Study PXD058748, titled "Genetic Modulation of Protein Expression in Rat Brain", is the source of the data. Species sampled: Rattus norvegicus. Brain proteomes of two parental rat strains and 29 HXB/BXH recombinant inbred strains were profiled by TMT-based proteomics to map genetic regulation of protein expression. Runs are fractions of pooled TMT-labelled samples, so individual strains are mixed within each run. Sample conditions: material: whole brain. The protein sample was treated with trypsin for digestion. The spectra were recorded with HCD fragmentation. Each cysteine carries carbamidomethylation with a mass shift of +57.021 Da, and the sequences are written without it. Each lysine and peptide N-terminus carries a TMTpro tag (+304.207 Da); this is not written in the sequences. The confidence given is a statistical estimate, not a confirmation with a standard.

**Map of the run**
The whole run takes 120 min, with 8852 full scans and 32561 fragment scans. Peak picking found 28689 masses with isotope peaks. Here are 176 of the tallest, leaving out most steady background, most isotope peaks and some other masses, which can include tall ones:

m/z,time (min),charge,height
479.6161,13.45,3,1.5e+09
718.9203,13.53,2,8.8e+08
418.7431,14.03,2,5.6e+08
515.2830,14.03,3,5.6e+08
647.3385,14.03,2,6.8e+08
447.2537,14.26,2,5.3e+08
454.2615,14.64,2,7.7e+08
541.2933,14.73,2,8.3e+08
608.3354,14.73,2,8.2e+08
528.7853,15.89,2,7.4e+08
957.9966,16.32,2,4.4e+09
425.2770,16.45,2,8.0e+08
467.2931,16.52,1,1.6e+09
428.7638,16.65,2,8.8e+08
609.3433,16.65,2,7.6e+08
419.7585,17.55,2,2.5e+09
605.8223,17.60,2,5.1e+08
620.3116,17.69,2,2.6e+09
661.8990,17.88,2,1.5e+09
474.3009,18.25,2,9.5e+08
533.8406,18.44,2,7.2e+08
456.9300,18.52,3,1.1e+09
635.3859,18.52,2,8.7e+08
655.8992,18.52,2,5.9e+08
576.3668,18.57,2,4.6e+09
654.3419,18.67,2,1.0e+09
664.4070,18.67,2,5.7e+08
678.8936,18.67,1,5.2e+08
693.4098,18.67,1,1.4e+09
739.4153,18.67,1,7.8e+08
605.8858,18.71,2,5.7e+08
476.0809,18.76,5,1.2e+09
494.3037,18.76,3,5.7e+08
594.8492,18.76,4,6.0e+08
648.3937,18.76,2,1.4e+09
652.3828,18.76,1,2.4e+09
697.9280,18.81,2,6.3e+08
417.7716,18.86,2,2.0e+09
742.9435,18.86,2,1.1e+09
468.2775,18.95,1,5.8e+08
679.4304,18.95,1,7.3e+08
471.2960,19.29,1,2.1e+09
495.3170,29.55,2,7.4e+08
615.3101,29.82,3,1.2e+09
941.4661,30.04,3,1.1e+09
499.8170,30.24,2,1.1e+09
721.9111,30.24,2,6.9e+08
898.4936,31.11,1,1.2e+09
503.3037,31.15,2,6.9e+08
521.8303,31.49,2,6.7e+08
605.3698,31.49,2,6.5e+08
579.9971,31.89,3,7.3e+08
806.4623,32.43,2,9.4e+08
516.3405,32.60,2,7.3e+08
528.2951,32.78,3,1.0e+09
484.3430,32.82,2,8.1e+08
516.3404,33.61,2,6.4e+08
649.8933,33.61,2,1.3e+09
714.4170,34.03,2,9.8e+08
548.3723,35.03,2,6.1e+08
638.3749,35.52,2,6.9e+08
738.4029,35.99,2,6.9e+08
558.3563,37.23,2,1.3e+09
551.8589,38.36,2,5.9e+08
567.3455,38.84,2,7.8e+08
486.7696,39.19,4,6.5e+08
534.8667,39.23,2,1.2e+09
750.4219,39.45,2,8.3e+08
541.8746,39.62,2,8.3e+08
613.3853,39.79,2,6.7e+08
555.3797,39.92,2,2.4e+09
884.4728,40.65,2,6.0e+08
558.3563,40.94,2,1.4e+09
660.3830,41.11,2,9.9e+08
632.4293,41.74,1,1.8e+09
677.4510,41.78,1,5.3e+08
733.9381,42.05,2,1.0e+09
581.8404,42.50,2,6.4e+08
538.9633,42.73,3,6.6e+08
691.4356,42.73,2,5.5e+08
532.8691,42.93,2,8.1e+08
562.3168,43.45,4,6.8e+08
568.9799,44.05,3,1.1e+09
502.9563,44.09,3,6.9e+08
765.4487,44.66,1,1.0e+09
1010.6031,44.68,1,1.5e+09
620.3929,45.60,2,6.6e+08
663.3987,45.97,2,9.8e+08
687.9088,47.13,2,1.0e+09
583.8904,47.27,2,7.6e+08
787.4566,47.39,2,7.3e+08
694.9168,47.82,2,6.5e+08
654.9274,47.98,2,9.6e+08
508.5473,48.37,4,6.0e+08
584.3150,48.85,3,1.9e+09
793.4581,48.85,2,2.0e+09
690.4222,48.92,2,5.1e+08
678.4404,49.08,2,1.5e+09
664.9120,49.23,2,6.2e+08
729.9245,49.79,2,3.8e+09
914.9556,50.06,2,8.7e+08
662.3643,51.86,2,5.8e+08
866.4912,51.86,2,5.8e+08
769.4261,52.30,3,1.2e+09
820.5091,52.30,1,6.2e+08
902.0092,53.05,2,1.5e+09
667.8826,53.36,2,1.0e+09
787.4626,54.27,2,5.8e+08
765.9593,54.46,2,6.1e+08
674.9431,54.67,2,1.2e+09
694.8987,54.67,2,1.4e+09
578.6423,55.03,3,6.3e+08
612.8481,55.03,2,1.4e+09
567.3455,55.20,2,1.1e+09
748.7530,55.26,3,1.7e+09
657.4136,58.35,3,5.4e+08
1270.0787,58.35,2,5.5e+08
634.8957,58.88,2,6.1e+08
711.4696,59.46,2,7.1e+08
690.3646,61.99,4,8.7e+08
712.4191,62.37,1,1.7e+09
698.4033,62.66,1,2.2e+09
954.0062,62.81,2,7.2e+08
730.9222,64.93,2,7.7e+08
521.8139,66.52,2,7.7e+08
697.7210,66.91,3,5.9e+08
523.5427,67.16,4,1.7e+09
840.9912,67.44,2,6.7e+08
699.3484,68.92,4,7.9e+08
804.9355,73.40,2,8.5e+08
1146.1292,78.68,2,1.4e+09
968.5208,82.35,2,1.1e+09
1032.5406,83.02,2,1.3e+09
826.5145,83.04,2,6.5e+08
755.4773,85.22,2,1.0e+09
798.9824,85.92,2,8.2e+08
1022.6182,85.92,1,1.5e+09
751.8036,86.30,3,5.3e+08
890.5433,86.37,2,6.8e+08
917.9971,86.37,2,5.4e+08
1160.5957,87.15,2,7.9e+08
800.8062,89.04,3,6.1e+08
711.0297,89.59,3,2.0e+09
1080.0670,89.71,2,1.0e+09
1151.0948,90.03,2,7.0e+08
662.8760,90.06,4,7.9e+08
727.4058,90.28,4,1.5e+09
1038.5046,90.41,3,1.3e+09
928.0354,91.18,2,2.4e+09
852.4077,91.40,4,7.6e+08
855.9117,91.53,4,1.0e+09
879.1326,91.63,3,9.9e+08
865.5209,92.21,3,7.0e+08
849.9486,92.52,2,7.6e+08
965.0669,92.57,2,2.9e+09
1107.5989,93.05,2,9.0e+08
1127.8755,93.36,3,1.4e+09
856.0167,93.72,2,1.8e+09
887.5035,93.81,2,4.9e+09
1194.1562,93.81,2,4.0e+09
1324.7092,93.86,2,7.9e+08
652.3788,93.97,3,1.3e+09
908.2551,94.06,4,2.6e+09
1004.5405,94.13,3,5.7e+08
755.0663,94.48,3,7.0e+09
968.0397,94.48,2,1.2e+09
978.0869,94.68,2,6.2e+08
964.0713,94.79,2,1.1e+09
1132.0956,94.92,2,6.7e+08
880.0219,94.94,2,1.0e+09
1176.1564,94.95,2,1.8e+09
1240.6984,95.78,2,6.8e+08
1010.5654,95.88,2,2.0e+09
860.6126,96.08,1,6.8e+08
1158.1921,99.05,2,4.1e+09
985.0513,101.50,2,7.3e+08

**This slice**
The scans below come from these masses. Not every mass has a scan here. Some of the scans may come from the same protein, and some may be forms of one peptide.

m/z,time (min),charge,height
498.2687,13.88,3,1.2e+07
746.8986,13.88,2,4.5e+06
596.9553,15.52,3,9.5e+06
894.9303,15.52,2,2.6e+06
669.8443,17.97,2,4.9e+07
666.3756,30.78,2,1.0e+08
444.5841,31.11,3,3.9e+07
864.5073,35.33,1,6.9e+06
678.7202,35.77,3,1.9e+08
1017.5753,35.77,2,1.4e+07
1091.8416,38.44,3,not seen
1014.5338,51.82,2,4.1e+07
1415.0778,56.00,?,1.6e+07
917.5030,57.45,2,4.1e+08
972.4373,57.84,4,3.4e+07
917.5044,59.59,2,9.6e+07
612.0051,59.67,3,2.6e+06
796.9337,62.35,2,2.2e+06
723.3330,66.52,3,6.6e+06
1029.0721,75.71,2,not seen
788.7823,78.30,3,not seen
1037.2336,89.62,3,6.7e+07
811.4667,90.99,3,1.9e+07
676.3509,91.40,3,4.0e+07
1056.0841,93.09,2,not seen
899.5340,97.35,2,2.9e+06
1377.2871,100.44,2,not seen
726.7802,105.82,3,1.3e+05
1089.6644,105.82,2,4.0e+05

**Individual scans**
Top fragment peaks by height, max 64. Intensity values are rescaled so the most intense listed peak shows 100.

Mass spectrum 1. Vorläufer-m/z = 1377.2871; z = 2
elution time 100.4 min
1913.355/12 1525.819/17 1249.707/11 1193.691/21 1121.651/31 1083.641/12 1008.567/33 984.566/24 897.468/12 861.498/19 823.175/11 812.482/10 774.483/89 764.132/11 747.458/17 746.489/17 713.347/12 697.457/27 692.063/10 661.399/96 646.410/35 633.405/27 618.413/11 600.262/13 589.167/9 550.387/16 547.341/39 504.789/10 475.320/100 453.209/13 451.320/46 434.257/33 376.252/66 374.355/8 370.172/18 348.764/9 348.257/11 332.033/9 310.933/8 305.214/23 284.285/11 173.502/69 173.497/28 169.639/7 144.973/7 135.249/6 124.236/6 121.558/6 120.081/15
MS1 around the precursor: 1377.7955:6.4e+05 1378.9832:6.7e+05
Top hit: AVWLPGSQTELAIVTADFVK, secure
Fragment matches: 475.32 [b(2)]; 661.40 [b(3)]; 774.48 [b(4)]; 376.25 [b(1)]; 451.32 [y(1)]; 697.46 [y(3)]; 633.41 [a(3)]; 984.57 [y(6)]; 305.21 [cleaved tag]; 370.17 [internal PGSQ]; 746.49 [a(4)]; 550.39 [y(2)]; 120.08 [Imm-F]; 600.26 [internal PGSQTE]; 1083.64 [y(7)]; 348.26 [a(1)]; 812.48 [y(4)]

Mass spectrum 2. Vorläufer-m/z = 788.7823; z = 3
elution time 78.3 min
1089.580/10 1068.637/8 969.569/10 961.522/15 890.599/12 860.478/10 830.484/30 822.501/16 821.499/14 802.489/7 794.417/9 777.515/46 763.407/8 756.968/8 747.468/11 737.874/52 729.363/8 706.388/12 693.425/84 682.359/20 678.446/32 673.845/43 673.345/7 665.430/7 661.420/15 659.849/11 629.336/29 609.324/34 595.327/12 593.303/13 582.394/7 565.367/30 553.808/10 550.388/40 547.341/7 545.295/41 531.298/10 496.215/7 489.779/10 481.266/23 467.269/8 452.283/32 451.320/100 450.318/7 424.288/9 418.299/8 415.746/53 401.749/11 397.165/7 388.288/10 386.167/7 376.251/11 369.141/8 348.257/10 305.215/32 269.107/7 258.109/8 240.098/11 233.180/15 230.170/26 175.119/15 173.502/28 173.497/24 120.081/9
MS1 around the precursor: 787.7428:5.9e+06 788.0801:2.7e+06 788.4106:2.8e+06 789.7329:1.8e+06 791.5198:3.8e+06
Top hit: FLQHMQQEQIVQVK, secure
Fragment matches: 451.32 [y(1)]; 693.43 [b(3)]; 415.75 [b(4)++]; 737.87 [b(9)++]; 777.52 [y(4)]; 673.85 [b(8)++]; 545.30 [b(6)++]; 550.39 [y(2)]; 609.32 [b(7)++]; 452.28 [b(1)]; 305.22 [cleaved tag]; 678.45 [y(3)]; 830.48 [b(4)]; 565.37 [b(2)]; 481.27 [b(5)++]; 661.42 [y(3)-NH3]; 961.52 [b(5)]; 890.60 [y(5)]; 240.10 [internal QE-H2O]; 1089.58 [b(6)]; 120.08 [Imm-F]; 424.29 [a(1)]; 794.42 [b(10)++]; 258.11 [internal QE]; 729.36 [b(9)-NH3++]; 802.49 [a(4)]; 665.43 [a(3)]; 386.17 [internal QQE]; 269.11 [internal HM]; 397.17 [internal QHM]
Apparently also in the isolation window: ACGLGEGDTEVFPTLHVVR, 3+, precursor 787.74. Ions: 175.12 [y(1)]; 593.30 [b(3)]; 706.39 [b(4)]; 763.41 [b(5)]; 821.50 [y(7)]

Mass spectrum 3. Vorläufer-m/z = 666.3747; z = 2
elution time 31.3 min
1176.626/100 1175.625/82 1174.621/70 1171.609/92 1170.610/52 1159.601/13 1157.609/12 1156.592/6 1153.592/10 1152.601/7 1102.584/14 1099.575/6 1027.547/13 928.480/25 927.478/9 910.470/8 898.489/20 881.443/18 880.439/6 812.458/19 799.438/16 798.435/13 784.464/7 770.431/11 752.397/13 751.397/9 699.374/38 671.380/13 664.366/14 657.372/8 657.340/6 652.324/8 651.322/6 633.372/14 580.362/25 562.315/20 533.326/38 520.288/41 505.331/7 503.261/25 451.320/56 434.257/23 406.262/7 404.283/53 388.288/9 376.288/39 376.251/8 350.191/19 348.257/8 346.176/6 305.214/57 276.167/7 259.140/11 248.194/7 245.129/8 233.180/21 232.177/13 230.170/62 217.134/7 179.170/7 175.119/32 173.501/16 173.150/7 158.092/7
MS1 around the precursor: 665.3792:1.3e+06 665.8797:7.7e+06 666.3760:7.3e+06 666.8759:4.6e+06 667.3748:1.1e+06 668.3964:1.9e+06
Top hit: EQHLPFTR, secure
Fragment matches: 305.21 [cleaved tag]; 520.29 [y(4)]; 699.37 [b(3)]; 175.12 [y(1)]; 503.26 [y(4)-NH3]; 434.26 [b(1)]; 562.32 [b(2)]; 898.49 [y(7)]; 812.46 [b(4)]; 633.37 [y(5)]; 671.38 [a(3)]; 259.14 [y(2)-NH3]; 770.43 [y(6)]; 657.37 [precursor-H2O++]; 158.09 [y(1)-NH3]; 406.26 [a(1)]; 276.17 [y(2)]; 784.46 [a(4)]; 346.18 [internal PFT]

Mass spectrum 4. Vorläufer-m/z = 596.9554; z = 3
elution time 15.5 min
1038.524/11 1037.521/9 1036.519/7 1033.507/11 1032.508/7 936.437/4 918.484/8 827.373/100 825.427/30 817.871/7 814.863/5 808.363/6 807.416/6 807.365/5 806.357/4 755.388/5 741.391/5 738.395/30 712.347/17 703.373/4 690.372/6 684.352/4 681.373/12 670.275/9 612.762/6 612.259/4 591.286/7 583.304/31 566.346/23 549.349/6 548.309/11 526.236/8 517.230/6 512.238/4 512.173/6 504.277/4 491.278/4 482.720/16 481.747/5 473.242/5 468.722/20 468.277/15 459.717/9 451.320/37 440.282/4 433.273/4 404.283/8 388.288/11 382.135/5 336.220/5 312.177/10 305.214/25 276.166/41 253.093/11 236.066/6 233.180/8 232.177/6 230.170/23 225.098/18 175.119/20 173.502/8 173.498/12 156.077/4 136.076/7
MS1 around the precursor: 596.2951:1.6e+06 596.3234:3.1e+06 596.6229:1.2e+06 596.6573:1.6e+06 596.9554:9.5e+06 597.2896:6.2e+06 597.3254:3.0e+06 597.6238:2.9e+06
Top hit: YDEDHSGDDK, secure
Fragment matches: 827.37 [b(4)]; 451.32 [y(1)]; 583.30 [b(2)]; 825.43 [y(5)]; 738.40 [y(4)]; 305.21 [cleaved tag]; 566.35 [y(2)]; 225.10 [internal HS]; 712.35 [b(3)]; 482.72 [b(5)++]; 468.28 [b(1)]; 681.37 [y(3)]; 253.09 [internal DH]; 526.24 [b(6)++]; 591.29 [precursor-NH3+++]; 136.08 [Imm-Y]; 807.42 [y(5)-H2O]; 517.23 [b(6)-H2O++]; 612.76 [b(8)++ isotope]; 382.14 [internal EDH]; 481.75 [y(6)++]; 612.26 [b(8)++]; 440.28 [a(1)]; 684.35 [a(3)]

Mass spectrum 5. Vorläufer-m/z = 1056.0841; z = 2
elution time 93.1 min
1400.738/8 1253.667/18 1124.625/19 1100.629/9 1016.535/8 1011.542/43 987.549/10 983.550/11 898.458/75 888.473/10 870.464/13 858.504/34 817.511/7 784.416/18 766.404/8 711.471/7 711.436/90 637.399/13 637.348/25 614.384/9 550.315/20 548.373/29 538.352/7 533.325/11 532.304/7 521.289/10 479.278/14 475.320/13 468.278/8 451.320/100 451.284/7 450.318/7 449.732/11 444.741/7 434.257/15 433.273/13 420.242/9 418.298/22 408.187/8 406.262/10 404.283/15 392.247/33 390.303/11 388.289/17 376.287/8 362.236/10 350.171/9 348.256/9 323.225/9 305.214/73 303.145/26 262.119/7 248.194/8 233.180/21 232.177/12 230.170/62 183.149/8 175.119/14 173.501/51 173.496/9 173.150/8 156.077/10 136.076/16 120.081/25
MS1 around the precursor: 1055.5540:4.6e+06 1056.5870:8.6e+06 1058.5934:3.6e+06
Top hit: SSASFNIIEFPYK, secure
Fragment matches: 451.32 [y(1)]; 711.44 [y(3)]; 898.46 [b(6)]; 305.21 [cleaved tag]; 1011.54 [b(7)]; 858.50 [y(4)]; 392.25 [b(1)]; 120.08 [Imm-F]; 637.35 [b(4)]; 550.32 [b(3)]; 1124.63 [b(8)]; 1253.67 [b(9)]; 784.42 [b(5)]; 136.08 [Imm-Y]; 479.28 [b(2)]; 870.46 [a(6)]; 983.55 [a(7)]; 987.55 [y(5)]; 1100.63 [y(6)]; 614.38 [y(2)]; 1400.74 [b(10)]; 766.40 [b(5)-H2O]; 532.30 [b(3)-H2O]; 451.28 [a(2)]; 262.12 [internal FN]

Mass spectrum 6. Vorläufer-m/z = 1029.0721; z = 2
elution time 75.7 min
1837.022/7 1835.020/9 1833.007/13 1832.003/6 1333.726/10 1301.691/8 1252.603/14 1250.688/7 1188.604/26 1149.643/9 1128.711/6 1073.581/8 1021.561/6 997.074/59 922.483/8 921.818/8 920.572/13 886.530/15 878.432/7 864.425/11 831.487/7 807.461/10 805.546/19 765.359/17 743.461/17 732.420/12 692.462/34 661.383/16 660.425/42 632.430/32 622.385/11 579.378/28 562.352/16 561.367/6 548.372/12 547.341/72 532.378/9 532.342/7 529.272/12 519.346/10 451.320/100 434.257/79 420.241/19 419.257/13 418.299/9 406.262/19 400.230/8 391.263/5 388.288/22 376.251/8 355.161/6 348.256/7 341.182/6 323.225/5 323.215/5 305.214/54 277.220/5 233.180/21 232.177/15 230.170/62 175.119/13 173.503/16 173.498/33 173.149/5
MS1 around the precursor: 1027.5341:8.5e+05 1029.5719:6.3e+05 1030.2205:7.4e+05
Top hit: ELIM[Oxidation]TNDDILQK, secure
Fragment matches: 451.32 [y(1)]; 434.26 [b(1)]; 547.34 [b(2)]; 997.07 [precursor-CH4SO++]; 305.21 [cleaved tag]; 660.43 [b(3)]; 692.46 [y(3)]; 632.43 [a(3)]; 579.38 [y(2)]; 1188.60 [b(8)-CH4SO]; 805.55 [y(4)]; 406.26 [a(1)]; 743.46 [b(4)-CH4SO]; 562.35 [y(2)-NH3]; 1252.60 [b(8)]; 920.57 [y(5)]; 519.35 [a(2)]; 1333.73 [y(9)-CH4SO]; 807.46 [b(4)]; 1149.64 [y(7)]; 1301.69 [b(9)-CH4SO]; 1073.58 [b(7)-CH4SO]; 1250.69 [y(8)]; 561.37 [y(2)-H2O]

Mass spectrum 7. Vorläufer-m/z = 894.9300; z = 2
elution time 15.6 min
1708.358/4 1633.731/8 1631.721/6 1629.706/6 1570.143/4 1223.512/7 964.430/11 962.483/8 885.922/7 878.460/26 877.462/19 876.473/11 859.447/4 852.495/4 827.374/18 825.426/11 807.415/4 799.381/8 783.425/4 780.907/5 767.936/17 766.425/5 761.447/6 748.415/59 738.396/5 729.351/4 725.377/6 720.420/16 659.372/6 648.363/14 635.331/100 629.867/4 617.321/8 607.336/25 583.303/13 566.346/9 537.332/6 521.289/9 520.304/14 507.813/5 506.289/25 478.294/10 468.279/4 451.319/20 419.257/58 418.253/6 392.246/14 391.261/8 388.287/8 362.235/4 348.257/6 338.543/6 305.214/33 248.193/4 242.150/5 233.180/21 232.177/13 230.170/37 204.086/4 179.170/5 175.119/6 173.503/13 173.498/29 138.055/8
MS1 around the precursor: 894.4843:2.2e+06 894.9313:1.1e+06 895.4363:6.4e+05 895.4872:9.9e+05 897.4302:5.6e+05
The same neutral mass as scan 4, in a different charge state and at about the same time. Recurring here: that scan's b(1), b(2), b(4), y(1), y(2), y(4) and y(5).
Top hit: YDEDHSGDDK, probable
Fragment matches: 305.21 [cleaved tag]; 451.32 [y(1)]; 827.37 [b(4)]; 583.30 [b(2)]; 964.43 [b(5)]; 825.43 [y(5)]; 566.35 [y(2)]; 799.38 [a(4)]; 962.48 [y(6)]; 885.92 [precursor-H2O++]; 1223.51 [b(8)]; 738.40 [y(4)]; 468.28 [b(1)]; 807.42 [y(5)-H2O]

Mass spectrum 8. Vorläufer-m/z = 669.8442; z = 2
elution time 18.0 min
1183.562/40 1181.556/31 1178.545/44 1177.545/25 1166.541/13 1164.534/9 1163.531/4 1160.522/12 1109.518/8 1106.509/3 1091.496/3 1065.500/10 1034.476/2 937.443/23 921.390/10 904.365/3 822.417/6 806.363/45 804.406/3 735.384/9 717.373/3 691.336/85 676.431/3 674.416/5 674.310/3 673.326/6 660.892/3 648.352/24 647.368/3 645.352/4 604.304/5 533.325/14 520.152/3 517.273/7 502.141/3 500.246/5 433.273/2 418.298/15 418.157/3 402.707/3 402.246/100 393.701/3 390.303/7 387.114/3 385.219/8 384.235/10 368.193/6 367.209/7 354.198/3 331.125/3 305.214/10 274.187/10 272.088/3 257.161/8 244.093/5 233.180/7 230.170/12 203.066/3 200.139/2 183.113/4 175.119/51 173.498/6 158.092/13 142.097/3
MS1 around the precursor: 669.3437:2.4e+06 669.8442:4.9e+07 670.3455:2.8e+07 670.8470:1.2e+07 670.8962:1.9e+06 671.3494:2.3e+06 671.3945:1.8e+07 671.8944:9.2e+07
Top hit: LDDSSDQVR, secure
Fragment matches: 402.25 [y(3)]; 691.34 [y(6)]; 175.12 [y(1)]; 806.36 [y(7)]; 648.35 [b(3)]; 937.44 [b(6)]; 418.30 [b(1)]; 533.33 [b(2)]; 158.09 [y(1)-NH3]; 274.19 [y(2)]; 384.24 [y(3)-H2O]; 921.39 [y(8)]; 305.21 [cleaved tag]; 1065.50 [b(7)]; 735.38 [b(4)]; 257.16 [y(2)-NH3]; 385.22 [y(3)-NH3]; 390.30 [a(1)]; 517.27 [y(4)]; 673.33 [y(6)-H2O]; 822.42 [b(5)]; 244.09 [internal DQ]; 500.25 [y(4)-NH3]; 604.30 [y(5)]; 804.41 [b(5)-H2O]; 904.37 [y(8)-NH3]; 203.07 [internal DS]; 331.13 [internal SDQ]; 418.16 [internal SSDQ]; 717.37 [b(4)-H2O]; 674.31 [y(6)-NH3]

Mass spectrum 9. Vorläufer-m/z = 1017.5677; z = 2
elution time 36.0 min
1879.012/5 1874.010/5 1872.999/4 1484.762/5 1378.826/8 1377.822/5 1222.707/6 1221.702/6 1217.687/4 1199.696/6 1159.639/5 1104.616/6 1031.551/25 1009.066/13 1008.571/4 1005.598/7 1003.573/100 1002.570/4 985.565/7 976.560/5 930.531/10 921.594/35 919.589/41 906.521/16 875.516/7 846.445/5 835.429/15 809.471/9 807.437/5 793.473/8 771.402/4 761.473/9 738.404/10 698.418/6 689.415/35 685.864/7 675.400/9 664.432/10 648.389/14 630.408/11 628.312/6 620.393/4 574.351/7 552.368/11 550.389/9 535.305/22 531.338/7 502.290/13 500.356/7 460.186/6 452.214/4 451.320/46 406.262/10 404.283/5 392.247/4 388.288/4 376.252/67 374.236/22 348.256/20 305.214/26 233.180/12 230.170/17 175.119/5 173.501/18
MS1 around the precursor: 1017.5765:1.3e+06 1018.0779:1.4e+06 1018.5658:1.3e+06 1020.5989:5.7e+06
Top hit: APTTCPVPPEQTK, probable
Fragment matches: 1003.57 [y(6)]; 376.25 [b(1)]; 451.32 [y(1)]; 305.21 [cleaved tag]; 1031.55 [b(7)]; 348.26 [a(1)]; 906.52 [y(5)]; 835.43 [b(5)]; 502.29 [y(6)++]; 552.37 [y(2)]; 809.47 [y(4)]; 675.40 [b(4)]; 574.35 [b(3)]; 985.57 [y(6)-H2O]; 460.19 [internal PTTC]; 1199.70 [y(8)]; 807.44 [a(5)]; 452.21 [internal PPEQ]

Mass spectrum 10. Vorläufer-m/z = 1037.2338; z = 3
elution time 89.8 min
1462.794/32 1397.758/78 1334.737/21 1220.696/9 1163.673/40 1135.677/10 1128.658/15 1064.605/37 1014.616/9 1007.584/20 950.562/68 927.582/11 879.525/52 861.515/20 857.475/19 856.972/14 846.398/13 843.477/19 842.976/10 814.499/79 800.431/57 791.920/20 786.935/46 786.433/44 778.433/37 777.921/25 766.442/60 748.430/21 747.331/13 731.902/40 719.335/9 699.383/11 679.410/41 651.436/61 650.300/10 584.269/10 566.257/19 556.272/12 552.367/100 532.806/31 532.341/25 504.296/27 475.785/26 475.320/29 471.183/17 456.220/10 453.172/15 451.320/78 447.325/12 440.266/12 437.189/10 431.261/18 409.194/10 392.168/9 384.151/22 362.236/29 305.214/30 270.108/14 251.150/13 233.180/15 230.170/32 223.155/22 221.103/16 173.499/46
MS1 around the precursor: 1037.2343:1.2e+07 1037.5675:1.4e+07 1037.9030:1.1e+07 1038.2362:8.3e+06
Top hit: GLGFSIAGGVGNQHIPGDNSIYVTK, secure
Fragment matches: 552.37 [y(2)]; 814.50 [y(4)]; 1397.76 [y(10)]; 451.32 [y(1)]; 950.56 [b(7)]; 651.44 [y(3)]; 766.44 [b(5)]; 800.43 [b(14)++]; 879.53 [b(6)]; 679.41 [b(4)]; 1163.67 [b(10)]; 1064.61 [b(9)]; 1462.79 [b(13)]; 305.21 [cleaved tag]; 475.32 [b(2)]; 362.24 [b(1)]; 532.34 [b(3)]; 223.16 [internal HI-CO]; 384.15 [internal PGDN]; 748.43 [b(5)-H2O]; 1334.74 [b(12)]; 1007.58 [b(8)]; 791.92 [b(14)-NH3++]; 861.52 [b(6)-H2O]; 857.48 [b(15)++ isotope]; 471.18 [internal PGDNS]; 1128.66 [y(7)]; 270.11 [internal PGD]; 856.97 [b(15)++]; 251.15 [internal HI]; 447.33 [a(2)]; 699.38 [y(10)++]; 927.58 [y(5)]; 584.27 [internal PGDNSI]; 1135.68 [a(10)]; 437.19 [internal GNQH]; 1220.70 [b(11)]; 1014.62 [y(6)]

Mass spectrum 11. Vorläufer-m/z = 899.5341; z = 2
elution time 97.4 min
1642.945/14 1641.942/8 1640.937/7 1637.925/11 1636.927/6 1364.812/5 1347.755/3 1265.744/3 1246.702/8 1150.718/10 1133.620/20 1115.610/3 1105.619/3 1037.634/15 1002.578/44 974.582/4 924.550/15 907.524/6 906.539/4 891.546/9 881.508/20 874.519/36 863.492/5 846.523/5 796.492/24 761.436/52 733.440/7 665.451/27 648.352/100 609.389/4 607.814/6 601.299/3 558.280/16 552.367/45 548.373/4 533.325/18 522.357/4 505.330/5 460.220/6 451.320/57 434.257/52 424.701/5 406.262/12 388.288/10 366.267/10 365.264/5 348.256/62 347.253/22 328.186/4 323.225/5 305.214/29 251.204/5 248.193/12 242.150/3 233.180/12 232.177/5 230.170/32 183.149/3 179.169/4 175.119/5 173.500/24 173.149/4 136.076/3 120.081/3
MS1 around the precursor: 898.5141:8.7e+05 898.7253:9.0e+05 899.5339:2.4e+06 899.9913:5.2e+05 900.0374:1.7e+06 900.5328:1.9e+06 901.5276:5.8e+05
Top hit: EVDILQMLTK, secure
Fragment matches: 648.35 [b(3)]; 451.32 [y(1)]; 434.26 [b(1)]; 761.44 [b(4)]; 552.37 [y(2)]; 1002.58 [b(6)]; 874.52 [b(5)]; 305.21 [cleaved tag]; 665.45 [y(3)]; 796.49 [y(4)]; 1133.62 [b(7)]; 533.33 [b(2)]; 924.55 [y(5)]; 1037.63 [y(6)]; 406.26 [a(1)]; 1150.72 [y(7)]; 1246.70 [b(8)]; 733.44 [a(4)]; 907.52 [y(5)-NH3]; 505.33 [a(2)]; 1364.81 [y(9)]; 846.52 [a(5)]; 328.19 [internal VDI]; 974.58 [a(6)]; 906.54 [y(5)-H2O]; 242.15 [internal LQ]; 1115.61 [b(7)-H2O]; 1105.62 [a(7)]; 1265.74 [y(8)]; 1347.76 [b(9)]

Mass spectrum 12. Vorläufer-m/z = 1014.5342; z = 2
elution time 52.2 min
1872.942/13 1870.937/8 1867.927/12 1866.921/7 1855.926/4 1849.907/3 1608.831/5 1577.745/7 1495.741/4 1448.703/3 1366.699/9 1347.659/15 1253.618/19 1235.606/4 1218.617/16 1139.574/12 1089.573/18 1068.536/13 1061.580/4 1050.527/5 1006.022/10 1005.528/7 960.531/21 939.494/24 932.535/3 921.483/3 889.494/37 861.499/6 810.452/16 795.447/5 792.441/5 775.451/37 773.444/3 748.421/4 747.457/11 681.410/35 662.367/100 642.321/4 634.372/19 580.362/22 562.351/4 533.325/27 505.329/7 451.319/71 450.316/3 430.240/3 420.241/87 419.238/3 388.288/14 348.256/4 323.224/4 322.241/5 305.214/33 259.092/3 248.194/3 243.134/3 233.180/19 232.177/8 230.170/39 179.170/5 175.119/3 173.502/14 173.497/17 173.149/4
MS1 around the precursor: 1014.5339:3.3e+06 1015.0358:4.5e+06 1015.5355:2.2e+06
Top hit: DLEINAEEETEK, secure
Fragment matches: 662.37 [b(3)]; 420.24 [b(1)]; 451.32 [y(1)]; 775.45 [b(4)]; 889.49 [b(5)]; 681.41 [y(3)]; 305.21 [cleaved tag]; 533.33 [b(2)]; 939.49 [y(5)]; 580.36 [y(2)]; 960.53 [b(6)]; 634.37 [a(3)]; 1253.62 [y(8)]; 1089.57 [b(7)]; 810.45 [y(4)]; 1218.62 [b(8)]; 1347.66 [b(9)]; 1068.54 [y(6)]; 1139.57 [y(7)]; 747.46 [a(4)]; 1006.02 [precursor-NH3++]; 1366.70 [y(9)]; 1005.53 [precursor-H2O++]; 505.33 [a(2)]; 1577.75 [b(11)]; 861.50 [a(5)]; 1050.53 [y(6)-H2O]; 1608.83 [y(11)]; 792.44 [y(4)-H2O]; 1495.74 [y(10)]; 562.35 [y(2)-H2O]; 1061.58 [a(7)]; 1235.61 [y(8)-H2O]; 1448.70 [b(10)]; 921.48 [y(5)-H2O]; 243.13 [internal LE]; 932.54 [a(6)]; 259.09 [internal EE]

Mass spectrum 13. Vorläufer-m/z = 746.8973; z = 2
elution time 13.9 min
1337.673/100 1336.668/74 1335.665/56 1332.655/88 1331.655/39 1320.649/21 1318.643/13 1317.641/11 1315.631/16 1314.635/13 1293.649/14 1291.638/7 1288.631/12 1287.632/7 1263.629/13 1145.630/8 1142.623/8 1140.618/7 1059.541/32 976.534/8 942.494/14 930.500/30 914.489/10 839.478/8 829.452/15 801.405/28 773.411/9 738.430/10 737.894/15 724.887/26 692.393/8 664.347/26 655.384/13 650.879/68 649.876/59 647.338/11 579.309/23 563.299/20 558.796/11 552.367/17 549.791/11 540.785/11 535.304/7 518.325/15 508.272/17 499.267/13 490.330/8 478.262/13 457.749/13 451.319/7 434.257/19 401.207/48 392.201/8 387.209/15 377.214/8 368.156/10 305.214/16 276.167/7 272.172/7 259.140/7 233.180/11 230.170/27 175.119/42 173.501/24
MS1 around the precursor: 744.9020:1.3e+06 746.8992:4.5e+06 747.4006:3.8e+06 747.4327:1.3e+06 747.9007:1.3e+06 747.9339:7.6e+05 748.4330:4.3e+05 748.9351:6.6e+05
Top hit: EETHITTTTR, secure
Fragment matches: 175.12 [y(1)]; 1059.54 [y(9)]; 930.50 [y(8)]; 801.41 [b(4)]; 664.35 [b(3)]; 579.31 [y(5)]; 563.30 [b(2)]; 434.26 [b(1)]; 508.27 [b(6)++]; 305.21 [cleaved tag]; 829.45 [y(7)]; 737.89 [precursor-H2O++]; 478.26 [y(4)]; 499.27 [b(6)-H2O++]; 457.75 [b(5)++]; 558.80 [b(7)++]; 549.79 [b(7)-H2O++]; 368.16 [internal ETH]; 914.49 [b(5)]; 773.41 [a(4)]; 692.39 [y(6)]; 377.21 [y(3)]; 259.14 [y(2)-NH3]; 276.17 [y(2)]; 535.30 [a(2)]
Apparently also in the isolation window: GGVHTADTK, 2+, precursor 747.43. Ions: 451.32 [y(1)]; 518.33 [b(3)]; 552.37 [y(2)]; 655.38 [b(4)]; 738.43 [y(4)]; 839.48 [y(5)]; 942.49 [b(7)]; 976.53 [y(6)]

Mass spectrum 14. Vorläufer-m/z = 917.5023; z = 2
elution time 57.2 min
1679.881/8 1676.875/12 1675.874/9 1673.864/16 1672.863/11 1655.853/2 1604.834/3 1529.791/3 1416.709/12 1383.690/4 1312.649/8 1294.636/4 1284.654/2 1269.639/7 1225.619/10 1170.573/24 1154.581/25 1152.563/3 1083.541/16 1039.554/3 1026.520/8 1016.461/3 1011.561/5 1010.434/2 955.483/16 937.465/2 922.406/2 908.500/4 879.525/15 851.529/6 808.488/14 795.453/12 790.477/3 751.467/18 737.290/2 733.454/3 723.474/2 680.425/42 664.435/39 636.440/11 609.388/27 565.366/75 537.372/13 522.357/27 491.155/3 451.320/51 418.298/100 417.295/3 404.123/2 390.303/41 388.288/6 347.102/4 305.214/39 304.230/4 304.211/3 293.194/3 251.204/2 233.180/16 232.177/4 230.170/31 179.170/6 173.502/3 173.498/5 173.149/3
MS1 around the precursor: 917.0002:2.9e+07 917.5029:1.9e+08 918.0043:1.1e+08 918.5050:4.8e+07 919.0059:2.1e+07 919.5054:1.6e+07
Top hit: LFVSGACDASAK, secure
Fragment matches: 418.30 [b(1)]; 565.37 [b(2)]; 451.32 [y(1)]; 680.43 [y(4)]; 390.30 [a(1)]; 305.21 [cleaved tag]; 664.44 [b(3)]; 522.36 [y(2)]; 609.39 [y(3)]; 1154.58 [b(8)]; 1170.57 [y(9)]; 751.47 [b(4)]; 1083.54 [y(8)]; 955.48 [y(6)]; 879.53 [b(6)]; 808.49 [b(5)]; 537.37 [a(2)]; 795.45 [y(5)]; 1416.71 [y(11)]; 636.44 [a(3)]; 1225.62 [b(9)]; 1312.65 [b(10)]; 1026.52 [y(7)]; 1269.64 [y(10)]; 851.53 [a(6)]; 1011.56 [a(7)]; 908.50 [precursor-H2O++]; 1294.64 [b(10)-H2O]; 1383.69 [b(11)]; 347.10 [internal ACD]; 1039.55 [b(7)]; 790.48 [b(5)-H2O]; 1152.56 [y(9)-H2O]; 733.45 [b(4)-H2O]; 723.47 [a(4)]; 1284.65 [a(10)]; 404.12 [internal GACD]; 937.47 [y(6)-H2O]

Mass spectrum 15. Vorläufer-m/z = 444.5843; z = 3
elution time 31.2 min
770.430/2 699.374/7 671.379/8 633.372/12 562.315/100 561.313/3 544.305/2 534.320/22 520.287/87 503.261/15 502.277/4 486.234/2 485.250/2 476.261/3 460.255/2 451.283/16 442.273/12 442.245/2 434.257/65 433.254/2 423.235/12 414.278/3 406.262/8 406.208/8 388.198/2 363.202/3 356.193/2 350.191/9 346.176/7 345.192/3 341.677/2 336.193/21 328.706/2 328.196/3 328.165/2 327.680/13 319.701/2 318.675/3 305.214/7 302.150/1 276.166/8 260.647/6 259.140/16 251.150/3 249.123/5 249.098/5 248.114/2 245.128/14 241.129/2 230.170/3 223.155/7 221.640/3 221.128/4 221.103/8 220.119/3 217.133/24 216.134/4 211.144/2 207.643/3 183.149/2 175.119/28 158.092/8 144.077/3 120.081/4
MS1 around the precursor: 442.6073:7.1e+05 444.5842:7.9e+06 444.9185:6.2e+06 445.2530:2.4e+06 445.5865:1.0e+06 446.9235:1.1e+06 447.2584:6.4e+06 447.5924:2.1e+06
Same neutral mass as scan 3, at another charge and at about the same time. Shared peaks include that scan's b(1), b(2), b(3), y(1), y(2), y(4), y(5) and y(6).
Top hit: EQHLPFTR, secure
Fragment matches: 562.32 [b(2)]; 520.29 [y(4)]; 434.26 [b(1)]; 175.12 [y(1)]; 217.13 [internal PF-CO]; 534.32 [a(2)]; 259.14 [y(2)-NH3]; 503.26 [y(4)-NH3]; 245.13 [internal PF]; 423.24 [y(3)]; 633.37 [y(5)]; 350.19 [b(3)++]; 406.26 [a(1)]; 276.17 [y(2)]; 158.09 [y(1)-NH3]; 406.21 [y(3)-NH3]; 671.38 [a(3)]; 305.21 [cleaved tag]; 346.18 [internal PFT]; 699.37 [b(3)]; 223.16 [internal HL-CO]; 260.65 [y(4)++]; 249.12 [internal FT]; 502.28 [y(4)-H2O]; 221.13 [internal FT-CO]; 120.08 [Imm-F]; 476.26 [internal QHLP]; 251.15 [internal HL]; 770.43 [y(6)]; 341.68 [b(3)-NH3++]; 328.17 [internal PFT-H2O]; 211.14 [internal LP]; 544.31 [b(2)-H2O]; 183.15 [internal LP-CO]

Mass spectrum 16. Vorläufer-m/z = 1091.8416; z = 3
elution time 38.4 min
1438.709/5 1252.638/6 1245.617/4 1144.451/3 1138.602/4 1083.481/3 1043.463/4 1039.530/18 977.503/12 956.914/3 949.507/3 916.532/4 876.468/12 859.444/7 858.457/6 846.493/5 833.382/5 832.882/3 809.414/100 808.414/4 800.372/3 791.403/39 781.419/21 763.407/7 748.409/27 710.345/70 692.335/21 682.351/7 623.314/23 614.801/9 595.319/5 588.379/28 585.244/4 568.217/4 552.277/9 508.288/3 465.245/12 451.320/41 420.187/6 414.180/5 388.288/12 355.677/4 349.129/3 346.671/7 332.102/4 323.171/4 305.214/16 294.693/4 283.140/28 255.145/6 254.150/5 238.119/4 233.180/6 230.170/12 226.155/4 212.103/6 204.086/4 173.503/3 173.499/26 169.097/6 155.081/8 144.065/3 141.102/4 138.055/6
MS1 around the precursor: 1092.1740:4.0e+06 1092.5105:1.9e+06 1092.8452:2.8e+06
Top hit: CSASVPANPGVCGNCGENVYQCHK, secure
Fragment matches: 809.41 [b(5)]; 710.35 [b(4)]; 451.32 [y(1)]; 791.40 [b(5)-H2O]; 588.38 [y(2)]; 283.14 [internal PAN]; 748.41 [y(3)]; 623.31 [b(3)]; 692.34 [b(4)-H2O]; 781.42 [a(5)]; 1039.53 [y(5)]; 305.21 [cleaved tag]; 977.50 [b(7)]; 876.47 [y(4)]; 465.25 [b(1)]; 552.28 [b(2)]; 155.08 [internal PG]; 859.44 [y(4)-NH3]; 682.35 [a(4)]; 169.10 [internal PA]; 1252.64 [y(7)]; 858.46 [y(4)-H2O]; 212.10 [internal NP]; 254.15 [internal PGV]; 595.32 [a(3)]; 414.18 [internal PGVC]; 1438.71 [y(9)]; 141.10 [internal PA-CO]; 1138.60 [y(6)]; 585.24 [internal PGVCGN]; 332.10 [internal CGN]; 294.69 [y(2)++]; 1043.46 [y(15)++]; 1245.62 [b(10)]; 949.51 [a(7)]; 956.91 [y(13)-NH3++]; 1083.48 [y(16)-NH3++]

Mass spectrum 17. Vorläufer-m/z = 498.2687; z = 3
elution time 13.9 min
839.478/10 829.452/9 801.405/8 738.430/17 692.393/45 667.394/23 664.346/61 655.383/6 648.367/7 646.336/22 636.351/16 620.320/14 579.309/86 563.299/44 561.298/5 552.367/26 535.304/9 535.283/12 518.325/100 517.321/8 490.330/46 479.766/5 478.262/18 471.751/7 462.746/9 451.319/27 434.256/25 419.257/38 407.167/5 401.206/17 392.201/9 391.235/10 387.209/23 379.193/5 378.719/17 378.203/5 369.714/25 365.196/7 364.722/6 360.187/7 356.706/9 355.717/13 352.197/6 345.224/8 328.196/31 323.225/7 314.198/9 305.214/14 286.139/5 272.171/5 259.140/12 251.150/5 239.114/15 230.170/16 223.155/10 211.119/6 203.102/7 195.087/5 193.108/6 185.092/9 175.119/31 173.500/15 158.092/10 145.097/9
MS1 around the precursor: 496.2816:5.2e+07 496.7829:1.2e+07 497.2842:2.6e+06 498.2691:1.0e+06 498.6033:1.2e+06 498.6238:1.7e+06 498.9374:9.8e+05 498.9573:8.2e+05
Same neutral mass as scan 13, in a different charge state and at about the same time. Shared peaks include that scan's b(2), b(3), b(4), y(1), y(4), y(5), y(6) and y(7).
Top hit: EETHITTTTR, secure
Fragment matches: 579.31 [y(5)]; 664.35 [b(3)]; 692.39 [y(6)]; 563.30 [b(2)]; 175.12 [y(1)]; 434.26 [b(1)]; 646.34 [b(3)-H2O]; 478.26 [y(4)]; 401.21 [b(4)++]; 636.35 [a(3)]; 305.21 [cleaved tag]; 259.14 [y(2)-NH3]; 158.09 [y(1)-NH3]; 535.30 [a(2)]; 392.20 [b(4)-H2O++]; 829.45 [y(7)]; 801.41 [b(4)]; 360.19 [y(3)-NH3]; 352.20 [internal THI]; 561.30 [y(5)-H2O]
Apparently also in the isolation window: GGVHTADTK, 3+, precursor 498.62. Ions: 419.26 [b(2)]; 451.32 [y(1)]; 518.33 [b(3)]; 552.37 [y(2)]; 655.38 [b(4)]; 667.39 [y(3)]; 738.43 [y(4)]; 839.48 [y(5)]

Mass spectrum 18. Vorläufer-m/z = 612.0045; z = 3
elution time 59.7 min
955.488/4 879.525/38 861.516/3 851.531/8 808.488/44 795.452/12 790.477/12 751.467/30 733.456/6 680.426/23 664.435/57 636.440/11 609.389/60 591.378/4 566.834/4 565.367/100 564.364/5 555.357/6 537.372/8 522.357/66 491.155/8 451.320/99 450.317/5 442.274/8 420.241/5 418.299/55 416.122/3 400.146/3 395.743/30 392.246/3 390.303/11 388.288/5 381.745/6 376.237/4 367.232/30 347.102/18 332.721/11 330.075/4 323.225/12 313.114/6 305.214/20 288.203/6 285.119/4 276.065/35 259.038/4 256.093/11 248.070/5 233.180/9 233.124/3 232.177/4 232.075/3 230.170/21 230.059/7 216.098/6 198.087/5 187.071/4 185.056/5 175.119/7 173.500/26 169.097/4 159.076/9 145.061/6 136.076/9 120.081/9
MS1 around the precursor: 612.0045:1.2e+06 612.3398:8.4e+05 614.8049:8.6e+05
Same neutral mass as scan 14, at another charge, but 2 min later. Recurring here: scan 14's b(5), b(6), y(1), y(2), y(3), y(4), y(5) and y(6).
Top hit: LFVSGACDASAK, secure
Fragment matches: 565.37 [b(2)]; 451.32 [y(1)]; 522.36 [y(2)]; 609.39 [y(3)]; 664.44 [b(3)]; 418.30 [b(1)]; 808.49 [b(5)]; 879.53 [b(6)]; 276.07 [internal CD]; 751.47 [b(4)]; 680.43 [y(4)]; 305.21 [cleaved tag]; 347.10 [internal ACD]; 790.48 [b(5)-H2O]; 795.45 [y(5)]; 390.30 [a(1)]; 636.44 [a(3)]; 120.08 [Imm-F]; 159.08 [internal AS]; 851.53 [a(6)]; 537.37 [a(2)]; 733.46 [b(4)-H2O]; 145.06 [internal SG]; 216.10 [internal SGA]; 248.07 [internal CD-CO]; 198.09 [internal SGA-H2O]; 187.07 [internal DA]; 591.38 [y(3)-H2O]; 955.49 [y(6)]; 232.08 [internal AC]; 861.52 [b(6)-H2O]

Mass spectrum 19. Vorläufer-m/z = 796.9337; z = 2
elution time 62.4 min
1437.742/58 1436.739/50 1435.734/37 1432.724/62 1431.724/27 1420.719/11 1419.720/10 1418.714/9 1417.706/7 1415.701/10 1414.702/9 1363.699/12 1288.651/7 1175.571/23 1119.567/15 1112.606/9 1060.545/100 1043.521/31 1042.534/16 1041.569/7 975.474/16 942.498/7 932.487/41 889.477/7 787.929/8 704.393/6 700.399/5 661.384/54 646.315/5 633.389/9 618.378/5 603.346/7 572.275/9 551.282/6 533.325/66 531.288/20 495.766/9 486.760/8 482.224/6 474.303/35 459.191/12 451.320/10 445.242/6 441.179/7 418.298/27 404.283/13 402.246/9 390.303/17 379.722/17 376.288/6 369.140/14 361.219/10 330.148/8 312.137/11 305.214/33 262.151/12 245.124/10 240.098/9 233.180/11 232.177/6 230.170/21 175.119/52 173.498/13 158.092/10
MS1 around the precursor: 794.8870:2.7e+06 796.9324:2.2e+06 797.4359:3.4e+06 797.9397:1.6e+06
Top hit: LDQPMTEIVSR, secure
Fragment matches: 1060.55 [y(9)]; 533.33 [b(2)]; 661.38 [b(3)]; 175.12 [y(1)]; 932.49 [y(8)]; 474.30 [y(4)]; 305.21 [cleaved tag]; 1043.52 [y(9)-NH3]; 418.30 [b(1)]; 1175.57 [y(10)]; 390.30 [a(1)]; 1042.53 [y(9)-H2O]; 1119.57 [b(7)]; 459.19 [internal PMTE]; 262.15 [y(2)]; 312.14 [internal PMT-H2O]; 158.09 [y(1)-NH3]; 245.12 [y(2)-NH3]; 361.22 [y(3)]; 633.39 [a(3)]; 572.28 [internal PMTEI]; 330.15 [internal PMT]; 787.93 [precursor-H2O++]; 603.35 [y(5)]; 889.48 [b(5)]; 704.39 [y(6)]
Apparently also in the isolation window: VVDSIEDEVQR, 2+, precursor 796.92. Ions: 402.25 [y(3)]; 531.29 [y(4)]; 618.38 [b(3)]; 646.32 [y(5)]; 975.47 [y(8)]

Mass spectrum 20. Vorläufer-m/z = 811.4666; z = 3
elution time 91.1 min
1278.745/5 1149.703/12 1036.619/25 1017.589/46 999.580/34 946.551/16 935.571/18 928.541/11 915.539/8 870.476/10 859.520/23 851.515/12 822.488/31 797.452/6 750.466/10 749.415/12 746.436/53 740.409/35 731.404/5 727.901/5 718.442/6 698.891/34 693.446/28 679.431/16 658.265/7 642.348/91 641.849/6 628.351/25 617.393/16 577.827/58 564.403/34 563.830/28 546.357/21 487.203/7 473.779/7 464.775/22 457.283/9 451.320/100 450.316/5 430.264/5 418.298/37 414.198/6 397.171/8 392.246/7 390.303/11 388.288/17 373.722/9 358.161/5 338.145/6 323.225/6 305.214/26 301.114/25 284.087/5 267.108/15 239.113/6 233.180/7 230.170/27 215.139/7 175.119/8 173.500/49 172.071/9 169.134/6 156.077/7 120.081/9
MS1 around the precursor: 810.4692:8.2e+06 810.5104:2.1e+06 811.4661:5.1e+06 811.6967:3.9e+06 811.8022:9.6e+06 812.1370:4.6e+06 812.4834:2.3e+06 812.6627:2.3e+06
Top hit: IQAEISAHELTLEELK, secure
Fragment matches: 451.32 [y(1)]; 642.35 [b(9)++]; 577.83 [b(8)++]; 746.44 [b(4)]; 1017.59 [b(7)]; 418.30 [b(1)]; 740.41 [b(11)-H2O++]; 999.58 [b(7)-H2O]; 564.40 [y(2)]; 698.89 [b(10)++]; 822.49 [y(4)]; 693.45 [y(3)]; 305.21 [cleaved tag]; 1036.62 [y(6)]; 859.52 [b(5)]; 546.36 [b(2)]; 935.57 [y(5)]; 617.39 [b(3)]; 946.55 [b(6)]; 267.11 [internal HE]; 1149.70 [y(7)]; 749.42 [b(11)++]; 928.54 [b(6)-H2O]; 390.30 [a(1)]; 870.48 [b(13)++]; 215.14 [internal LT]; 338.15 [internal AHE]; 239.11 [internal HE-CO]; 718.44 [a(4)]; 1278.75 [y(8)]

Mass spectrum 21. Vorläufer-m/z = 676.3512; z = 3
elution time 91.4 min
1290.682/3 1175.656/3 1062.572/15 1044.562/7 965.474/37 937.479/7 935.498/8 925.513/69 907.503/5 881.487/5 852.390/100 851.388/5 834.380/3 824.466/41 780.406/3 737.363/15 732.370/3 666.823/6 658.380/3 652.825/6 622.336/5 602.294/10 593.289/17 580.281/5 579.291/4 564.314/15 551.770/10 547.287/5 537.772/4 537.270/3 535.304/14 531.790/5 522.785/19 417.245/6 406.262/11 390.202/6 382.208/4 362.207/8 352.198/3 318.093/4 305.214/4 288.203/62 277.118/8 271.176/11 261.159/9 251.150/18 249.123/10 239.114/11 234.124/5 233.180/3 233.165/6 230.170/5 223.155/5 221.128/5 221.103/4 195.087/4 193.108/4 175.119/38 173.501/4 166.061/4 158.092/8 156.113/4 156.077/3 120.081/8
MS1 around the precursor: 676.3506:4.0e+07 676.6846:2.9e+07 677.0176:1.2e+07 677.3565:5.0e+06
Top hit: TESDDLHTFLFEIR, secure
Fragment matches: 852.39 [b(5)]; 925.51 [y(7)]; 288.20 [y(2)]; 824.47 [y(6)]; 175.12 [y(1)]; 965.47 [b(6)]; 522.79 [y(8)-H2O++]; 251.15 [internal LH]; 593.29 [b(8)-H2O++]; 737.36 [b(4)]; 1062.57 [y(8)]; 564.31 [y(4)]; 535.30 [b(2)]; 406.26 [b(1)]; 239.11 [internal HT]; 271.18 [y(2)-NH3]; 551.77 [b(7)++]; 602.29 [b(8)++]; 249.12 [internal TF]; 261.16 [internal FL]; 362.21 [internal TFL]; 158.09 [y(1)-NH3]; 277.12 [internal FE]; 120.08 [Imm-F]; 937.48 [a(6)]; 1044.56 [y(8)-H2O]; 666.82 [b(9)-H2O++]; 390.20 [internal LFE]; 417.25 [y(3)]; 233.17 [internal FL-CO]; 531.79 [y(8)++]; 622.34 [b(3)]; 907.50 [y(7)-H2O]; 223.16 [internal LH-CO]; 221.13 [internal TF-CO]; 547.29 [y(4)-NH3]; 305.21 [cleaved tag]; 221.10 [internal HT-H2O]; 318.09 [internal SDD]; 537.27 [internal FLFE]; 1175.66 [y(9)]; 352.20 [internal LHT]; 732.37 [b(10)++]; 834.38 [b(5)-H2O]; 1290.68 [y(10)]

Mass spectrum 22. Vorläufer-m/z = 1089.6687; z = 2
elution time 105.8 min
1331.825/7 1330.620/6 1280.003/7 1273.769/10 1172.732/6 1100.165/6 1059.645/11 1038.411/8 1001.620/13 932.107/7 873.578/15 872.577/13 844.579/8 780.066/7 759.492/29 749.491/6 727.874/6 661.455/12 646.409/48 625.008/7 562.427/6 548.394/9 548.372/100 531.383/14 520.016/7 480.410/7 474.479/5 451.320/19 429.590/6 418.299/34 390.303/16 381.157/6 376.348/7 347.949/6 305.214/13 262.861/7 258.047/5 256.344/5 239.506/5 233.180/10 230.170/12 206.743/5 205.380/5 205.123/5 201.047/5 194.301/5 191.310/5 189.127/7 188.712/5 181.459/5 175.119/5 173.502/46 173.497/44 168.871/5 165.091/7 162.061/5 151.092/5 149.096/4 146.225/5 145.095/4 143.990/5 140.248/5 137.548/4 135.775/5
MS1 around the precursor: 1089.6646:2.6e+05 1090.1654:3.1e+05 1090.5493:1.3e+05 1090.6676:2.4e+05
Top hit: LLDLLEGLTGTSLPK, secure
Fragment matches: 548.37 [y(2)]; 646.41 [b(3)]; 418.30 [b(1)]; 759.49 [b(4)]; 451.32 [y(1)]; 390.30 [a(1)]; 531.38 [b(2)]; 305.21 [cleaved tag]; 1001.62 [b(6)]; 872.58 [b(5)]; 661.46 [y(3)]; 844.58 [a(5)]

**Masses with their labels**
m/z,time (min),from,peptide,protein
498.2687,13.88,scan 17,EETHITTTTR,Ank3
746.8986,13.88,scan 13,EETHITTTTR,Ank3
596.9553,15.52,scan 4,YDEDHSGDDK,Ubr4
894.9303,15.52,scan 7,YDEDHSGDDK,Ubr4
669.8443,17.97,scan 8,LDDSSDQVR,Ank3
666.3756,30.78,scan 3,EQHLPFTR,Ank3
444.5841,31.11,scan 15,EQHLPFTR,Ank3
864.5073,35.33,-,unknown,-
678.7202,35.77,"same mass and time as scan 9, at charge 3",APTTCPVPPEQTK,Cdc42bpa
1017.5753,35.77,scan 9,APTTCPVPPEQTK,Cdc42bpa
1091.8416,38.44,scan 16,CSASVPANPGVCGNCGENVYQCHK,Ubr4
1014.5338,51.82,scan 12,DLEINAEEETEK,Ank3
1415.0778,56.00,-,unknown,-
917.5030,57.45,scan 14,LFVSGACDASAK,Gnb1
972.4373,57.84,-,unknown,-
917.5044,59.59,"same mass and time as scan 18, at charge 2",LFVSGACDASAK,Gnb1
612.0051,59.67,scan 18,LFVSGACDASAK,Gnb1
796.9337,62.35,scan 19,LDQPMTEIVSR,Uba1
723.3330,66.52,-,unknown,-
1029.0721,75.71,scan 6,ELIM[Oxidation]TNDDILQK,Armc8
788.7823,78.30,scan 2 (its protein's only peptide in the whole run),FLQHMQQEQIVQVK,Eif2d (rests on one peptide)
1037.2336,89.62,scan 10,GLGFSIAGGVGNQHIPGDNSIYVTK,Dlg2 (or a close relative)
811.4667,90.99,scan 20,IQAEISAHELTLEELK,Utrn
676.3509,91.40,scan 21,TESDDLHTFLFEIR,Nup214
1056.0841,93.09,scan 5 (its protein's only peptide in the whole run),SSASFNIIEFPYK,Itgav (rests on one peptide)
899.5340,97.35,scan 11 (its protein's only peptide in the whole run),EVDILQMLTK,Dcp1b (rests on one peptide)
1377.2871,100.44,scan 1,AVWLPGSQTELAIVTADFVK,Ubr4
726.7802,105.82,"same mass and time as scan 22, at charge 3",LLDLLEGLTGTSLPK,Utrn
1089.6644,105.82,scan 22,LLDLLEGLTGTSLPK,Utrn

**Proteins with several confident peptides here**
- Scans 1, 4, 7 and 16: 3 peptides of E3 ubiquitin-protein ligase UBR4 (Ubr4, Q2TL32). These scans cover residues 2005-2024, 3674-3697 and 4658-4667 of its 5194 residues.
- Scans 3, 8, 12, 13, 15 and 17: 4 peptides of Ankyrin-3 (Ank3, O70511). These scans cover residues 13-24, 954-961, 2233-2242 and 2472-2480 of its 2622 residues.
- Scans 20 and 22: 2 peptides of Utrophin (Utrn, G3V7L1). These scans cover residues 66-80 and 1380-1395 of its 3419 residues.